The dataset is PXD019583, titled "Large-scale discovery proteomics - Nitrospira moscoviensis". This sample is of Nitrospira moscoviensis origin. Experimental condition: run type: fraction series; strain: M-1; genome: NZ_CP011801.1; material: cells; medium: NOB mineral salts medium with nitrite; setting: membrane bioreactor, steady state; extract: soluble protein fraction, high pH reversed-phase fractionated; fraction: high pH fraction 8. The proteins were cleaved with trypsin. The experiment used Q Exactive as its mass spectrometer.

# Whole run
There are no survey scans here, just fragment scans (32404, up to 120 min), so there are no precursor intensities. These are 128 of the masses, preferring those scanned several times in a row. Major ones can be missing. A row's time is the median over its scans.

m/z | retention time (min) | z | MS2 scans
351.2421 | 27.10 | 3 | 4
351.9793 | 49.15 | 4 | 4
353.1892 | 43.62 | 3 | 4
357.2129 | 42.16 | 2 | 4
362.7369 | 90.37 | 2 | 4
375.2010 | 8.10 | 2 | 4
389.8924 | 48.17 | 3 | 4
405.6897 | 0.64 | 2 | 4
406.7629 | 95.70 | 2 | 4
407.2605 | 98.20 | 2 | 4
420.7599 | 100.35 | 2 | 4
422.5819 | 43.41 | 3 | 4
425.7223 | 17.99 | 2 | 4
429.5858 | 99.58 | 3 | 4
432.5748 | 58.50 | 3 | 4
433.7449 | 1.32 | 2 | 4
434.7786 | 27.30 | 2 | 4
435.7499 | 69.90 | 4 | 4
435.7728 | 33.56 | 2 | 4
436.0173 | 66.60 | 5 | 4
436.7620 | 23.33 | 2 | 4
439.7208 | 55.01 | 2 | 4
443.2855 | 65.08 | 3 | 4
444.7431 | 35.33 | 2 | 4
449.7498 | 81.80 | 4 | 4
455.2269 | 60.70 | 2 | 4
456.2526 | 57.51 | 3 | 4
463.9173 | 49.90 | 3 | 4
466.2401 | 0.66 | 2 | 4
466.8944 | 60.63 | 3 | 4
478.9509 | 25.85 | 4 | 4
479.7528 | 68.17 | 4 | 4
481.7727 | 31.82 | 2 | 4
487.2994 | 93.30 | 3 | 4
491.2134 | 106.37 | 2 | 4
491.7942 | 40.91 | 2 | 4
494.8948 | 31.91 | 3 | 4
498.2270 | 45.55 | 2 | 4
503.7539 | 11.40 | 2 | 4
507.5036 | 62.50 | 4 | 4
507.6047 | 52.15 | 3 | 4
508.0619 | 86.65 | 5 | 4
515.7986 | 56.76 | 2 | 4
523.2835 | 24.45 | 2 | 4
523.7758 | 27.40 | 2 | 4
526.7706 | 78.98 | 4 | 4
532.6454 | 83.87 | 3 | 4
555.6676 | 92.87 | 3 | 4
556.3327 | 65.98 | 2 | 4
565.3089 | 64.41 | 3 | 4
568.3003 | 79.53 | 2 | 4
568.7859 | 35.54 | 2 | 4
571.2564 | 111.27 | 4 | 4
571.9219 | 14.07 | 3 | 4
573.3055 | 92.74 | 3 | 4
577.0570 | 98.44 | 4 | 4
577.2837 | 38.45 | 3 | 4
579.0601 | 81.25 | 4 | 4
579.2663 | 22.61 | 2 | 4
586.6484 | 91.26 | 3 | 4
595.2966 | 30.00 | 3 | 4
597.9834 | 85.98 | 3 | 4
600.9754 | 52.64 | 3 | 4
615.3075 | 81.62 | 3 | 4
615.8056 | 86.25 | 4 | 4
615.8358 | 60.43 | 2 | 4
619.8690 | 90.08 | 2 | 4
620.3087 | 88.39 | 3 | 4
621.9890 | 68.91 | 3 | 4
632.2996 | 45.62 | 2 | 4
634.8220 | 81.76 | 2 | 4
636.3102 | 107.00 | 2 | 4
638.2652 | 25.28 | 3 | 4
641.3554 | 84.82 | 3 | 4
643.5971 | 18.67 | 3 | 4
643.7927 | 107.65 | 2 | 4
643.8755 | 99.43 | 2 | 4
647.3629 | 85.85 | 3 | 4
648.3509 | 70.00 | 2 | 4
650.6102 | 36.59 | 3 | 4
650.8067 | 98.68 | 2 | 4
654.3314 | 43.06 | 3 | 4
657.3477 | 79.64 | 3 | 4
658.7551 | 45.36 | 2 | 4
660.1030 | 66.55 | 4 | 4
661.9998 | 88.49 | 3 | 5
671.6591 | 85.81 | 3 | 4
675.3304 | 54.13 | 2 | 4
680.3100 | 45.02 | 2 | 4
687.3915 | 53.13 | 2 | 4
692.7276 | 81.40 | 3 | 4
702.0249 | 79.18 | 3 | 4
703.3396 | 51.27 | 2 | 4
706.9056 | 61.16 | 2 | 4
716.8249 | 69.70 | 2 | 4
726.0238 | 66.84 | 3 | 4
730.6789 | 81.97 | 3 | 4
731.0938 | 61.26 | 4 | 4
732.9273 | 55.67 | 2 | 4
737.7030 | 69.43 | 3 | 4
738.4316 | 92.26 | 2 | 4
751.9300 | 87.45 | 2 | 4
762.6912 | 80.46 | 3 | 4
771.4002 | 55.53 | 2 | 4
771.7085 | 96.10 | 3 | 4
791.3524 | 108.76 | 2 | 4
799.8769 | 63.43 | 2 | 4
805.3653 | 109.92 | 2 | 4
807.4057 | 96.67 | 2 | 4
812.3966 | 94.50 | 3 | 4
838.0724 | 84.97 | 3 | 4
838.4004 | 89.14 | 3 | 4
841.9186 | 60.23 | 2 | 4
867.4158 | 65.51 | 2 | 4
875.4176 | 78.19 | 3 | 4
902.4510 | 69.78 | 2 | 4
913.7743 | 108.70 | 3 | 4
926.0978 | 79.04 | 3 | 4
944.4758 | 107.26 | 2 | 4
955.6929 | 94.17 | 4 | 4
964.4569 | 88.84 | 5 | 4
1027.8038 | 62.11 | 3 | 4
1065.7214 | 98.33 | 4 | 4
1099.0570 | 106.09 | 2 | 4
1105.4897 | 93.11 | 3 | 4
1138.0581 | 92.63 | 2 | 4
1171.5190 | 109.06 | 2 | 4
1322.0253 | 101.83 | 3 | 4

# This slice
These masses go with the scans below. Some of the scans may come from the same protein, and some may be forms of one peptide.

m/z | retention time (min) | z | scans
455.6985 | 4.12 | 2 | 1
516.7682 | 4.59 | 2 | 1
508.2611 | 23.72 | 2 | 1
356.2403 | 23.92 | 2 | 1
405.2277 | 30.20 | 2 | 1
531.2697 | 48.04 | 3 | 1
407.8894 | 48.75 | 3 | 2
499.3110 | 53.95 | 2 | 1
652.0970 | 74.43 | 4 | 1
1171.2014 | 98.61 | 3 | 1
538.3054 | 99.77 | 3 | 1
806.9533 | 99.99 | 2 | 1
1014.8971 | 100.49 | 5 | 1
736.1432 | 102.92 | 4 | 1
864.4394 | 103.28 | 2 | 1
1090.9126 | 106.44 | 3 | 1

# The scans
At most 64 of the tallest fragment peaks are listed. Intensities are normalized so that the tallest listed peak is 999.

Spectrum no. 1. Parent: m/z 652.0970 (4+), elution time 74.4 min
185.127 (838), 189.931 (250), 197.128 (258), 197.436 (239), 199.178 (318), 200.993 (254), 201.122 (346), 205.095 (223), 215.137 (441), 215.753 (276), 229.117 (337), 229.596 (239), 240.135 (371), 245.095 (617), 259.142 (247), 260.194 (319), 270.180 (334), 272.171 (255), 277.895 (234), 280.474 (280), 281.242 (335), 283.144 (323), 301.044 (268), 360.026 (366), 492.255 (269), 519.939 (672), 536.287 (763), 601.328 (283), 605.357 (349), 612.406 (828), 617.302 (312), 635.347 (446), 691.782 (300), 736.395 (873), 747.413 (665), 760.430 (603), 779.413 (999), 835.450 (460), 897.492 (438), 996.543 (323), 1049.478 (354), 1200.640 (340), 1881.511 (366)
Annotated peaks:
260.194  y2
612.406  y6
605.357  y12++
185.127  b2
617.302  b11++
Potential peptides: {"AIDAYDKVELDYPGSEKVPAALLK": "possible, 60%"}

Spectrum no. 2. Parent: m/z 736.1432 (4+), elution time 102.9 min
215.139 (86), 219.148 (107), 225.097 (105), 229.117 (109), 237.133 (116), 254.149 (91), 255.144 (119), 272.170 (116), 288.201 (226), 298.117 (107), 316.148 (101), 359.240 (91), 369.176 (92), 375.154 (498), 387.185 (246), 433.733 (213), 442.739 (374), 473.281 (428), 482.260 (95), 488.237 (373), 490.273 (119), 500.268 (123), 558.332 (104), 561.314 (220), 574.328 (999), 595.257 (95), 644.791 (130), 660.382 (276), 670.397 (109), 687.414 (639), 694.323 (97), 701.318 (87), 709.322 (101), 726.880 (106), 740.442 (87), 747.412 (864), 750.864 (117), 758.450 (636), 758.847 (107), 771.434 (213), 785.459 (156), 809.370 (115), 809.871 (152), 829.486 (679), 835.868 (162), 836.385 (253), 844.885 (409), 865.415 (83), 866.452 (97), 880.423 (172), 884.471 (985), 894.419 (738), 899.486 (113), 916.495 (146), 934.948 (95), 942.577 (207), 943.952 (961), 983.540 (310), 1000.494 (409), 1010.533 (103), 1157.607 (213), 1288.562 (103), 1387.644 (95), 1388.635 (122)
Annotated peaks:
288.201  y2
359.240  y3
473.281  y4
574.328  y5
687.414  y6
758.450  y7
829.486  y8
942.577  y9
387.185  b4
500.268  b5
758.847  b14++
809.370  b15++
844.885  b16++
894.419  b17++
943.952  b18++
1000.494  b19++
740.442  y7-H2O
254.149  b3-H2O
369.176  b4-H2O
482.260  b5-H2O
934.948  b18-H2O++
215.139  internal LT
229.117  internal LD
316.148  internal SLD
809.871  b15++ M+1
Potential peptides: {"ASLDLPVMHDDQHGTAVVILAALTNALR": "confident, 99%"}

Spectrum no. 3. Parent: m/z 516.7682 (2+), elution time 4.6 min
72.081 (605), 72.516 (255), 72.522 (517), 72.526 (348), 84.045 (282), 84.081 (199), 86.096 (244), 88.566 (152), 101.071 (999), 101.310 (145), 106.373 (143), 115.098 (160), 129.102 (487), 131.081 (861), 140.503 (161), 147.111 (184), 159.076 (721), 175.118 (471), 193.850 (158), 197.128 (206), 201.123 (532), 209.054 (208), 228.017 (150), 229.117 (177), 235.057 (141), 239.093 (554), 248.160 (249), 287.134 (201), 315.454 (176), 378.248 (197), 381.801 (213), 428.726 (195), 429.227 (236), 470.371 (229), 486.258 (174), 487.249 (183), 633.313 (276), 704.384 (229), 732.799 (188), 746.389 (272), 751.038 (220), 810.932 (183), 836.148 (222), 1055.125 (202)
Annotated peaks:
147.111  y1
248.160  y2
633.313  y5
159.076  b2
287.134  b3
129.102  y1-H2O
487.249  y4-NH3
428.726  y7-H2O++
131.081  a2
84.045  immonium E-H2O
84.081  immonium K-NH3
86.096  immonium L/I
101.071  immonium Q
Potential peptides: {"SAQLEQQTK": "confident, 99%"}

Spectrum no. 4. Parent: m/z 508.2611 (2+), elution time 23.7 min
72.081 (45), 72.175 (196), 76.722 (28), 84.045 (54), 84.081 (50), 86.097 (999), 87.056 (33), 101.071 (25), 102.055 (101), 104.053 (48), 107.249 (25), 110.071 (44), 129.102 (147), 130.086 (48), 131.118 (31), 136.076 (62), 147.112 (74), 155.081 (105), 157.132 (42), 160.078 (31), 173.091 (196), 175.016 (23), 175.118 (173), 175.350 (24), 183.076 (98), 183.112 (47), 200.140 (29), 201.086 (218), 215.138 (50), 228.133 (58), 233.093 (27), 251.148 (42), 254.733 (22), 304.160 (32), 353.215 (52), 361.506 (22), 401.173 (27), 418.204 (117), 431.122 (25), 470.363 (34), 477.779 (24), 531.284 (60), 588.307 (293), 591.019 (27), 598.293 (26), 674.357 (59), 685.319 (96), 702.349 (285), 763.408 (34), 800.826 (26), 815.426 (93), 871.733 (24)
Annotated peaks:
175.118  y1
304.160  y2
418.204  y3
531.284  y4
588.307  y5
702.349  y6
815.426  y7
201.086  b2
401.173  y3-NH3
685.319  y6-NH3
183.076  b2-H2O
102.055  a1
173.091  a2
200.140  internal LN-CO
228.133  internal LN
84.045  immonium E-H2O
86.097  immonium L/I
87.056  immonium N
Potential peptides: {"EALNGLNER": "confident, 99%"}

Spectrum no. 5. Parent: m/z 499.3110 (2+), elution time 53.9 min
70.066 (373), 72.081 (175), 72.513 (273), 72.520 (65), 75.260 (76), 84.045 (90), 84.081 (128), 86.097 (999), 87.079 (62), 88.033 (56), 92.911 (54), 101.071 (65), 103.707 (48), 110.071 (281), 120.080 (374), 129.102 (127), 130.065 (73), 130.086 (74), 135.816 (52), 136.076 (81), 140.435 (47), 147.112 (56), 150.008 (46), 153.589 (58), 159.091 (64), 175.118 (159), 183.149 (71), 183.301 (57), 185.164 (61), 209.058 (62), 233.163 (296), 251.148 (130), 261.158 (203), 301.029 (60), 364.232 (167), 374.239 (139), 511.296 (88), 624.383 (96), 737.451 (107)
Annotated peaks:
147.112  y1
511.296  y5
261.158  b2
374.239  b3
624.383  b5
129.102  y1-H2O
130.086  y1-NH3
233.163  a2
251.148  internal LH
364.232  internal LLH
84.081  immonium K-NH3
86.097  immonium L/I
110.071  immonium H
120.080  immonium F
Potential peptides: {"IFLLHLGGK": "confident, 99%"}

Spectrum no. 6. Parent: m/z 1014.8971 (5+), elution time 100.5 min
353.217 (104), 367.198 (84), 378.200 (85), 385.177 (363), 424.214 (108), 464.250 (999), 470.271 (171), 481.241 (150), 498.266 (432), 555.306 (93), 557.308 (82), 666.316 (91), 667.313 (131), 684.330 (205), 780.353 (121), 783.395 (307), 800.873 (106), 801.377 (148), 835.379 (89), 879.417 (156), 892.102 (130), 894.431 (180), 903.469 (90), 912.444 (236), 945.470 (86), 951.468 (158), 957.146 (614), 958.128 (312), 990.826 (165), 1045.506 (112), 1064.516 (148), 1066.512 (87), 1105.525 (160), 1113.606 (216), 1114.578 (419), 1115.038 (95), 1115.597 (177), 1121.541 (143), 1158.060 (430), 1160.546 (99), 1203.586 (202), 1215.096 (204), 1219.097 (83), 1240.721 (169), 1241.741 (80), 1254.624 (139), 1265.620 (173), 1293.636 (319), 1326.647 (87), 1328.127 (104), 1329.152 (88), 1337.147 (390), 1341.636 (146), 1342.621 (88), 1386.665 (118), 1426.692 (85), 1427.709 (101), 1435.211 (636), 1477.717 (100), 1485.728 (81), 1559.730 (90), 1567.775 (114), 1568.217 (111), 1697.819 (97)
Annotated peaks: no assignments
Potential peptides: not identified

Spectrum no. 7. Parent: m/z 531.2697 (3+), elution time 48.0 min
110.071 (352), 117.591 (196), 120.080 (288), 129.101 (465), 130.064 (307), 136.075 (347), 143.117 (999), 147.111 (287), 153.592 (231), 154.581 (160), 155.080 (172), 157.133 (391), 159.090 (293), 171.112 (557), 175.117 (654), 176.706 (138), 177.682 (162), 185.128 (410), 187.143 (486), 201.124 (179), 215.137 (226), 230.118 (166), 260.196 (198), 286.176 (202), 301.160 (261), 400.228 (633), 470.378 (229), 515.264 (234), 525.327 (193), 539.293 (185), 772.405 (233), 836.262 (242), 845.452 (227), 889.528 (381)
Annotated peaks:
175.117  y1
400.228  y3
515.264  y4
185.128  b2
157.133  a2
110.071  immonium H
159.090  immonium W
Potential peptides: {"ALVGHQGDIWDPQR": "possible, 60%"}

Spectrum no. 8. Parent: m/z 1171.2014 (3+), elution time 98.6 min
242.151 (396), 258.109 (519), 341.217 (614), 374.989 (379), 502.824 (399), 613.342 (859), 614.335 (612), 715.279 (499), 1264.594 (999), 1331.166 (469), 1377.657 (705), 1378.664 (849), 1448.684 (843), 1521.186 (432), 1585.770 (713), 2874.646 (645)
Annotated peaks:
613.342  y5
1264.594  y11
1377.657  y12
1585.770  y14
341.217  b3
1378.664  y12 M+1
Potential peptides: {"VLQESYDC[Carbamidomethyl]YFFVADWHALSTNYADTSHIR at M+3": "possible, 60%"}

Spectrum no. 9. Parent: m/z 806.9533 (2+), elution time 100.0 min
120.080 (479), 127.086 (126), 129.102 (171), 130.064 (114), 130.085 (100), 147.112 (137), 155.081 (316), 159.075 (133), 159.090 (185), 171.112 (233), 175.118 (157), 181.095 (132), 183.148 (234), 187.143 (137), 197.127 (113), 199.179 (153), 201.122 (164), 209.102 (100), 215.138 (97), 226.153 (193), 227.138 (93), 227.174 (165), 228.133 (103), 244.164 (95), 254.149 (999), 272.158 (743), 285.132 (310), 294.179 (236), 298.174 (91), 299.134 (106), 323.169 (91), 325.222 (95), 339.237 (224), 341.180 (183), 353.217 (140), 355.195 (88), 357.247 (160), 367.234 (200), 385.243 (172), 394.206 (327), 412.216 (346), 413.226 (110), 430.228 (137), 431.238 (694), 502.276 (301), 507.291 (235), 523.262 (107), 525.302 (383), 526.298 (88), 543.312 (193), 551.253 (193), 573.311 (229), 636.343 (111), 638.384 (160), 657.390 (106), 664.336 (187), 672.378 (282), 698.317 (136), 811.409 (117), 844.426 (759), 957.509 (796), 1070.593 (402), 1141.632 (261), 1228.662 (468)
Annotated peaks:
147.112  y1
294.179  y2
431.238  y3
502.276  y4
573.311  y5
672.378  y6
844.426  y8
957.509  y9
1070.593  y10
1141.632  y11
1228.662  y12
171.112  b2
272.158  b3
385.243  b4
543.312  b6
129.102  y1-H2O
130.085  y1-NH3
413.226  y3-H2O
254.149  b3-H2O
367.234  b4-H2O
525.302  b6-H2O
638.384  b7-H2O
244.164  a3
357.247  a4
159.075  internal GT
187.143  internal TL-CO
197.127  internal TL-H2O
199.179  internal IL-CO
201.122  internal LS
209.102  internal AH
215.138  internal TL
227.174  internal IL
285.132  internal HF
120.080  immonium F
Potential peptides: {"IGTLSAILGDVAAHFK": "confident, 99%"}

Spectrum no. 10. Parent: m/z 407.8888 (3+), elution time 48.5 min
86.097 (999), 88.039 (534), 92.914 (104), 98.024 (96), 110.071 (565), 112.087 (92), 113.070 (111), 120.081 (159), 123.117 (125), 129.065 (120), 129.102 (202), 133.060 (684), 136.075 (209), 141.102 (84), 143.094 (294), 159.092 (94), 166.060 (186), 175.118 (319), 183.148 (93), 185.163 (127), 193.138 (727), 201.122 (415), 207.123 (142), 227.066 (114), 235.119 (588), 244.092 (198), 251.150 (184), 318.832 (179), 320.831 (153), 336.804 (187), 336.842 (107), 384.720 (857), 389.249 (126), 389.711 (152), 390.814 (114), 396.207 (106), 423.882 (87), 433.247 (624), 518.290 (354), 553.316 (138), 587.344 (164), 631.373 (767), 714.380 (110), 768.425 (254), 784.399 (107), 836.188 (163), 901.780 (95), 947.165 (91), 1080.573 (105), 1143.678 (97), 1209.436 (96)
Annotated peaks:
175.118  y1
389.249  y3
518.290  y4
631.373  y5
768.425  y6
384.720  y6++
433.247  y7++
244.092  b2
227.066  b2-NH3
88.039  a1
207.123  internal PH-CO
235.119  internal PH
251.150  internal HL
86.097  immonium L/I
110.071  immonium H
112.087  immonium R-NH3
Potential peptides: {"DQLPHLELTR": "confident, 99%"}

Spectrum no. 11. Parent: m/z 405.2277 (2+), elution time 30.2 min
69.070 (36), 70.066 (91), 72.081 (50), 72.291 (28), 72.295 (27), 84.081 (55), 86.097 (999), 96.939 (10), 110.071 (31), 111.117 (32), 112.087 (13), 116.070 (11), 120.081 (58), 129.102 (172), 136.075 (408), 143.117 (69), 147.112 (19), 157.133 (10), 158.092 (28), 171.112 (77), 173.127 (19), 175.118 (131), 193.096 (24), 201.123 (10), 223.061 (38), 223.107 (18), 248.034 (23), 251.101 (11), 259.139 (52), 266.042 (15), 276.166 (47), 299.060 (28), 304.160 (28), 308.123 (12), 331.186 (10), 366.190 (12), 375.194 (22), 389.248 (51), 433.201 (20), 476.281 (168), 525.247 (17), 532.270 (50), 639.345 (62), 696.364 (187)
Annotated peaks:
175.118  y1
276.166  y2
389.248  y3
476.281  y4
639.345  y5
696.364  y6
171.112  b2
158.092  y1-NH3
259.139  y2-NH3
143.117  a2
173.127  internal SI-CO
201.123  internal SI
223.107  internal YS-CO
251.101  internal YS
308.123  internal GYS
86.097  immonium L/I
112.087  immonium R-NH3
136.075  immonium Y
Potential peptides: {"LGYSITR": "confident, 99%"}

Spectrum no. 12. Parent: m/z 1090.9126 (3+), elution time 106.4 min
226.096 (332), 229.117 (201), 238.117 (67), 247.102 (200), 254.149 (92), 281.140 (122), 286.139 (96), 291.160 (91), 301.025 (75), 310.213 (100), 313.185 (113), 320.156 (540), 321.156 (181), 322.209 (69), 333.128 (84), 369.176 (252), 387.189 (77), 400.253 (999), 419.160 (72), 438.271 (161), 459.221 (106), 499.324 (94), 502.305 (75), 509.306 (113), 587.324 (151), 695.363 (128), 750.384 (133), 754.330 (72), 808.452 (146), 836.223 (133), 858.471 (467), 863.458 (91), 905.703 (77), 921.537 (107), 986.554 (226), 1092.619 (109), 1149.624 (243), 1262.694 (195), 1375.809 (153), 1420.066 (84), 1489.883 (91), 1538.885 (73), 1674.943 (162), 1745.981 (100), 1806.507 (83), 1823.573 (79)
Annotated peaks:
400.253  y4
499.324  y5
858.471  y8
986.554  y9
1149.624  y10
1262.694  y11
1375.809  y12
1674.943  y15
1745.981  y16
1092.619  y20++
229.117  b2
286.139  b3
387.189  b4
754.330  b7
369.176  b4-H2O
254.149  internal PVG
310.213  internal PVL
459.221  internal PDFV
Potential peptides: {"DLGTYGFLGYPVLQ[Deamidated]AADILLYKPDFVPVGK": "likely, 80%", "DLGTYGFLGYPVLQAADILLYKPDFVPVGK at M+1": "unlikely, 10%"}
Either deamidation, or the instrument picked a heavier isotope.

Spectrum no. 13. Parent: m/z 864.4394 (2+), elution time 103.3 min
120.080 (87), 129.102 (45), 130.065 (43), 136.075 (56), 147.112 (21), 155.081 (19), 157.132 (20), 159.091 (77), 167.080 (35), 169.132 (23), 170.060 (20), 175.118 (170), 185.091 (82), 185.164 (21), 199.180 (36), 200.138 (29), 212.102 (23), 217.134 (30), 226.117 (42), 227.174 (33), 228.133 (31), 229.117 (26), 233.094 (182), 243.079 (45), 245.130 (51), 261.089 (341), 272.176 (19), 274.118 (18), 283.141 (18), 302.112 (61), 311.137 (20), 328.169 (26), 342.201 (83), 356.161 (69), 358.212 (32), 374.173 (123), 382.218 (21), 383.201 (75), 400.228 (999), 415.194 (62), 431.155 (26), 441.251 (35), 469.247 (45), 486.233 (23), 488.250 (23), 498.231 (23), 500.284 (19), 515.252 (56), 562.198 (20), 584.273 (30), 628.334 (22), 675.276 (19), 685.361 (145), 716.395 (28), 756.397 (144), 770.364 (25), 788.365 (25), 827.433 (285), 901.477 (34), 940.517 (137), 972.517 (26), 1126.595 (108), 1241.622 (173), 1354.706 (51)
Annotated peaks:
175.118  y1
400.228  y3
515.252  y4
628.334  y5
685.361  y6
756.397  y7
827.433  y8
940.517  y9
1126.595  y10
1241.622  y11
1354.706  y12
261.089  b2
374.173  b3
788.365  b6
382.218  y3-H2O
383.201  y3-NH3
498.231  y4-NH3
243.079  b2-H2O
356.161  b3-H2O
469.247  b4-H2O
584.273  b5-H2O
233.094  a2
199.180  internal LI-CO
217.134  internal ML-CO
226.117  internal PQ
227.174  internal LI
229.117  internal ID
245.130  internal ML
274.118  internal DW-CO
302.112  internal DW
342.201  internal LID
358.212  internal MLI
415.194  internal IDW
486.233  internal DWLA
159.091  immonium W
Potential peptides: {"EMLIDWLAAGIDPQR": "confident, 99%"}

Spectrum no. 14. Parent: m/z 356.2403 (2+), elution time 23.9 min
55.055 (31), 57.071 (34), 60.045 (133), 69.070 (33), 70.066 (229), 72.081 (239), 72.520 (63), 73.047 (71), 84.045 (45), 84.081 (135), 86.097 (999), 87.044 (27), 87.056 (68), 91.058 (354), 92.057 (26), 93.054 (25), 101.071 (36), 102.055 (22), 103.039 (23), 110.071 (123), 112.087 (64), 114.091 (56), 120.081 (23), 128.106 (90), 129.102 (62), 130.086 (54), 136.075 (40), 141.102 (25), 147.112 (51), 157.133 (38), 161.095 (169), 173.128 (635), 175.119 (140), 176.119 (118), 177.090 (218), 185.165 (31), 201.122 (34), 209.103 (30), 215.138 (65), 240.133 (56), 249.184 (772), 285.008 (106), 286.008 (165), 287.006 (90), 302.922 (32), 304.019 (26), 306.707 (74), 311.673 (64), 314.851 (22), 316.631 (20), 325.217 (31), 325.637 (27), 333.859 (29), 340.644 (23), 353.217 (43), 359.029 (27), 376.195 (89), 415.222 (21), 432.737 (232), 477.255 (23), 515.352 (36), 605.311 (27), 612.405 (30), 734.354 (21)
Annotated peaks:
147.112  y1
515.352  y5
612.405  y6
306.707  y6++
129.102  y1-H2O
130.086  y1-NH3
240.133  internal PAA
353.217  internal PAAL
70.066  immonium P
72.081  immonium V
84.081  immonium K-NH3
86.097  immonium L/I
Potential peptides: {"VPAALLK": "probable, 85%"}

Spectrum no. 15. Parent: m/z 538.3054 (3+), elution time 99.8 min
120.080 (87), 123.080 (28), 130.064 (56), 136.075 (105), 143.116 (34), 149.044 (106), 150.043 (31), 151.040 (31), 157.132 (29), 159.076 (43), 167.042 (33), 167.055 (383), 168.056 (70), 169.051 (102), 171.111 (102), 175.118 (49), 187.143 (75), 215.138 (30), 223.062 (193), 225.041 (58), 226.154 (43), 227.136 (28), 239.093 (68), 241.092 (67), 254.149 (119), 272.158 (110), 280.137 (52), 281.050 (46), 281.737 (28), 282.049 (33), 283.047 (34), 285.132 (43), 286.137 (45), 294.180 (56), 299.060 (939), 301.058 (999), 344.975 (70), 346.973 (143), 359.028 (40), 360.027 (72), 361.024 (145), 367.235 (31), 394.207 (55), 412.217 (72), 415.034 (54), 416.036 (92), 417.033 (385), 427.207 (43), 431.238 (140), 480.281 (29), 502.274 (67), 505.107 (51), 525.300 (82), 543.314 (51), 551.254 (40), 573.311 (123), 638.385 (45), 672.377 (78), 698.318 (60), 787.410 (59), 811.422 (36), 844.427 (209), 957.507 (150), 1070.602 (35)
The same neutral mass as scan 9, in a different charge state and at about the same time. Shared peaks include that scan's y2, y3, y4, y5, y6, y8, y9 and y10.
Annotated peaks:
294.180  y2
431.238  y3
502.274  y4
573.311  y5
672.377  y6
787.410  y7
394.207  y7++
844.427  y8
957.507  y9
1070.602  y10
171.111  b2
272.158  b3
543.314  b6
254.149  b3-H2O
367.235  b4-H2O
525.300  b6-H2O
638.385  b7-H2O
143.116  a2
280.137  internal AAH
286.137  internal LGD
427.207  internal AAHF
120.080  immonium F
Potential peptides: {"IGTLSAILGDVAAHFK": "confident, 99%"}

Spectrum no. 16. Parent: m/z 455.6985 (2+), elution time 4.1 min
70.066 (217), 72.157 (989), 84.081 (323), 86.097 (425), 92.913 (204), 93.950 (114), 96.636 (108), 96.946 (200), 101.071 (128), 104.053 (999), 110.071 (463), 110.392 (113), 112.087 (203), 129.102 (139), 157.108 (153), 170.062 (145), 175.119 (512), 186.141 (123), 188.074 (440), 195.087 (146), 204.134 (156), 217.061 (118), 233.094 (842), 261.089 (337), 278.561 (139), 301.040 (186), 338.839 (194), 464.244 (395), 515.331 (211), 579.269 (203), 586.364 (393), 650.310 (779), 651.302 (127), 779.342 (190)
Annotated peaks:
175.119  y1
464.244  y4
579.269  y5
650.310  y6
779.342  y7
261.089  b2
157.108  y1-H2O
233.094  a2
104.053  immonium M
112.087  immonium R-NH3
Potential peptides: {"MEADSTTR": "confident, 99%"}

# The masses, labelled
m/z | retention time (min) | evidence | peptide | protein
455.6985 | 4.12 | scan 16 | MEADSTTR | Putative Tol-Pal system protein YbgF (Modular protein) (A0A0K2GGL8)
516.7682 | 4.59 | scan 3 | SAQLEQQTK | Putative Tol-Pal system protein YbgF (Modular protein) (A0A0K2GGL8)
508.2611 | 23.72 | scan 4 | EALNGLNER | Putative Tol-Pal system protein YbgF (Modular protein) (A0A0K2GGL8)
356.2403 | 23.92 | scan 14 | VPAALLK | Putative Tol-Pal system protein YbgF (Modular protein) (A0A0K2GGL8)
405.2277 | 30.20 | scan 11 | LGYSITR | YcfA family protein (A0A0K2GGJ1)
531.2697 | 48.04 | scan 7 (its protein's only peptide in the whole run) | ALVGHQGDIWDPQR (uncertain) | DUF2238 domain-containing protein (A0A0K2GCW4), if the peptide is right (rests on one peptide)
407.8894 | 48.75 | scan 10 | DQLPHLELTR | trpS
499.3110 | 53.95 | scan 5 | IFLLHLGGK | maeA
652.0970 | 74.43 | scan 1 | AIDAYDKVELDYPGSEKVPAALLK (uncertain) | Putative Tol-Pal system protein YbgF (Modular protein) (A0A0K2GGL8), if the peptide is right
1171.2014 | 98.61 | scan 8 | VLQESYDC[Carbamidomethyl]YFFVADWHALSTNYADTSHIR at M+3 (uncertain) | trpS, if the peptide is right
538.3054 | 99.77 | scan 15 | IGTLSAILGDVAAHFK | YcfA family protein (A0A0K2GGJ1)
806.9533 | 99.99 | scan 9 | IGTLSAILGDVAAHFK | YcfA family protein (A0A0K2GGJ1)
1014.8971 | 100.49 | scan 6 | not assigned | -
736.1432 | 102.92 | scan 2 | ASLDLPVMHDDQHGTAVVILAALTNALR | maeA
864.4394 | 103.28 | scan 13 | EMLIDWLAAGIDPQR | trpS
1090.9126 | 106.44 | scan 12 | DLGTYGFLGYPVLQ[Deamidated]AADILLYKPDFVPVGK (uncertain) | trpS

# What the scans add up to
- Scans 2 and 5: 2 peptides of Malate dehydrogenase (Oxaloacetate-decarboxylating) (maeA, A0A0K2GC35). These scans cover residues 87-95 and 227-254 of its 478 residues.
- Scans 3, 4, 14 and 16: 4 peptides of Putative Tol-Pal system protein YbgF (Modular protein) (NITMOv2_3694, A0A0K2GGL8). These scans cover residues 107-115, 124-131, 220-228 and 478-484 of its 529 residues. Scan 1 may belong here too.
- Scans 9, 11 and 15: 2 peptides of YcfA family protein (NITMOv2_3350, A0A0K2GGJ1). These scans cover residues 19-25 and 53-68 of its 80 residues.
- Scans 10, 12 and 13: 3 peptides of Tryptophan--tRNA ligase (trpS, A0A0K2GHJ2). These scans cover residues 65-79 and 124-163 of its 330 residues. Scan 8 may belong here too.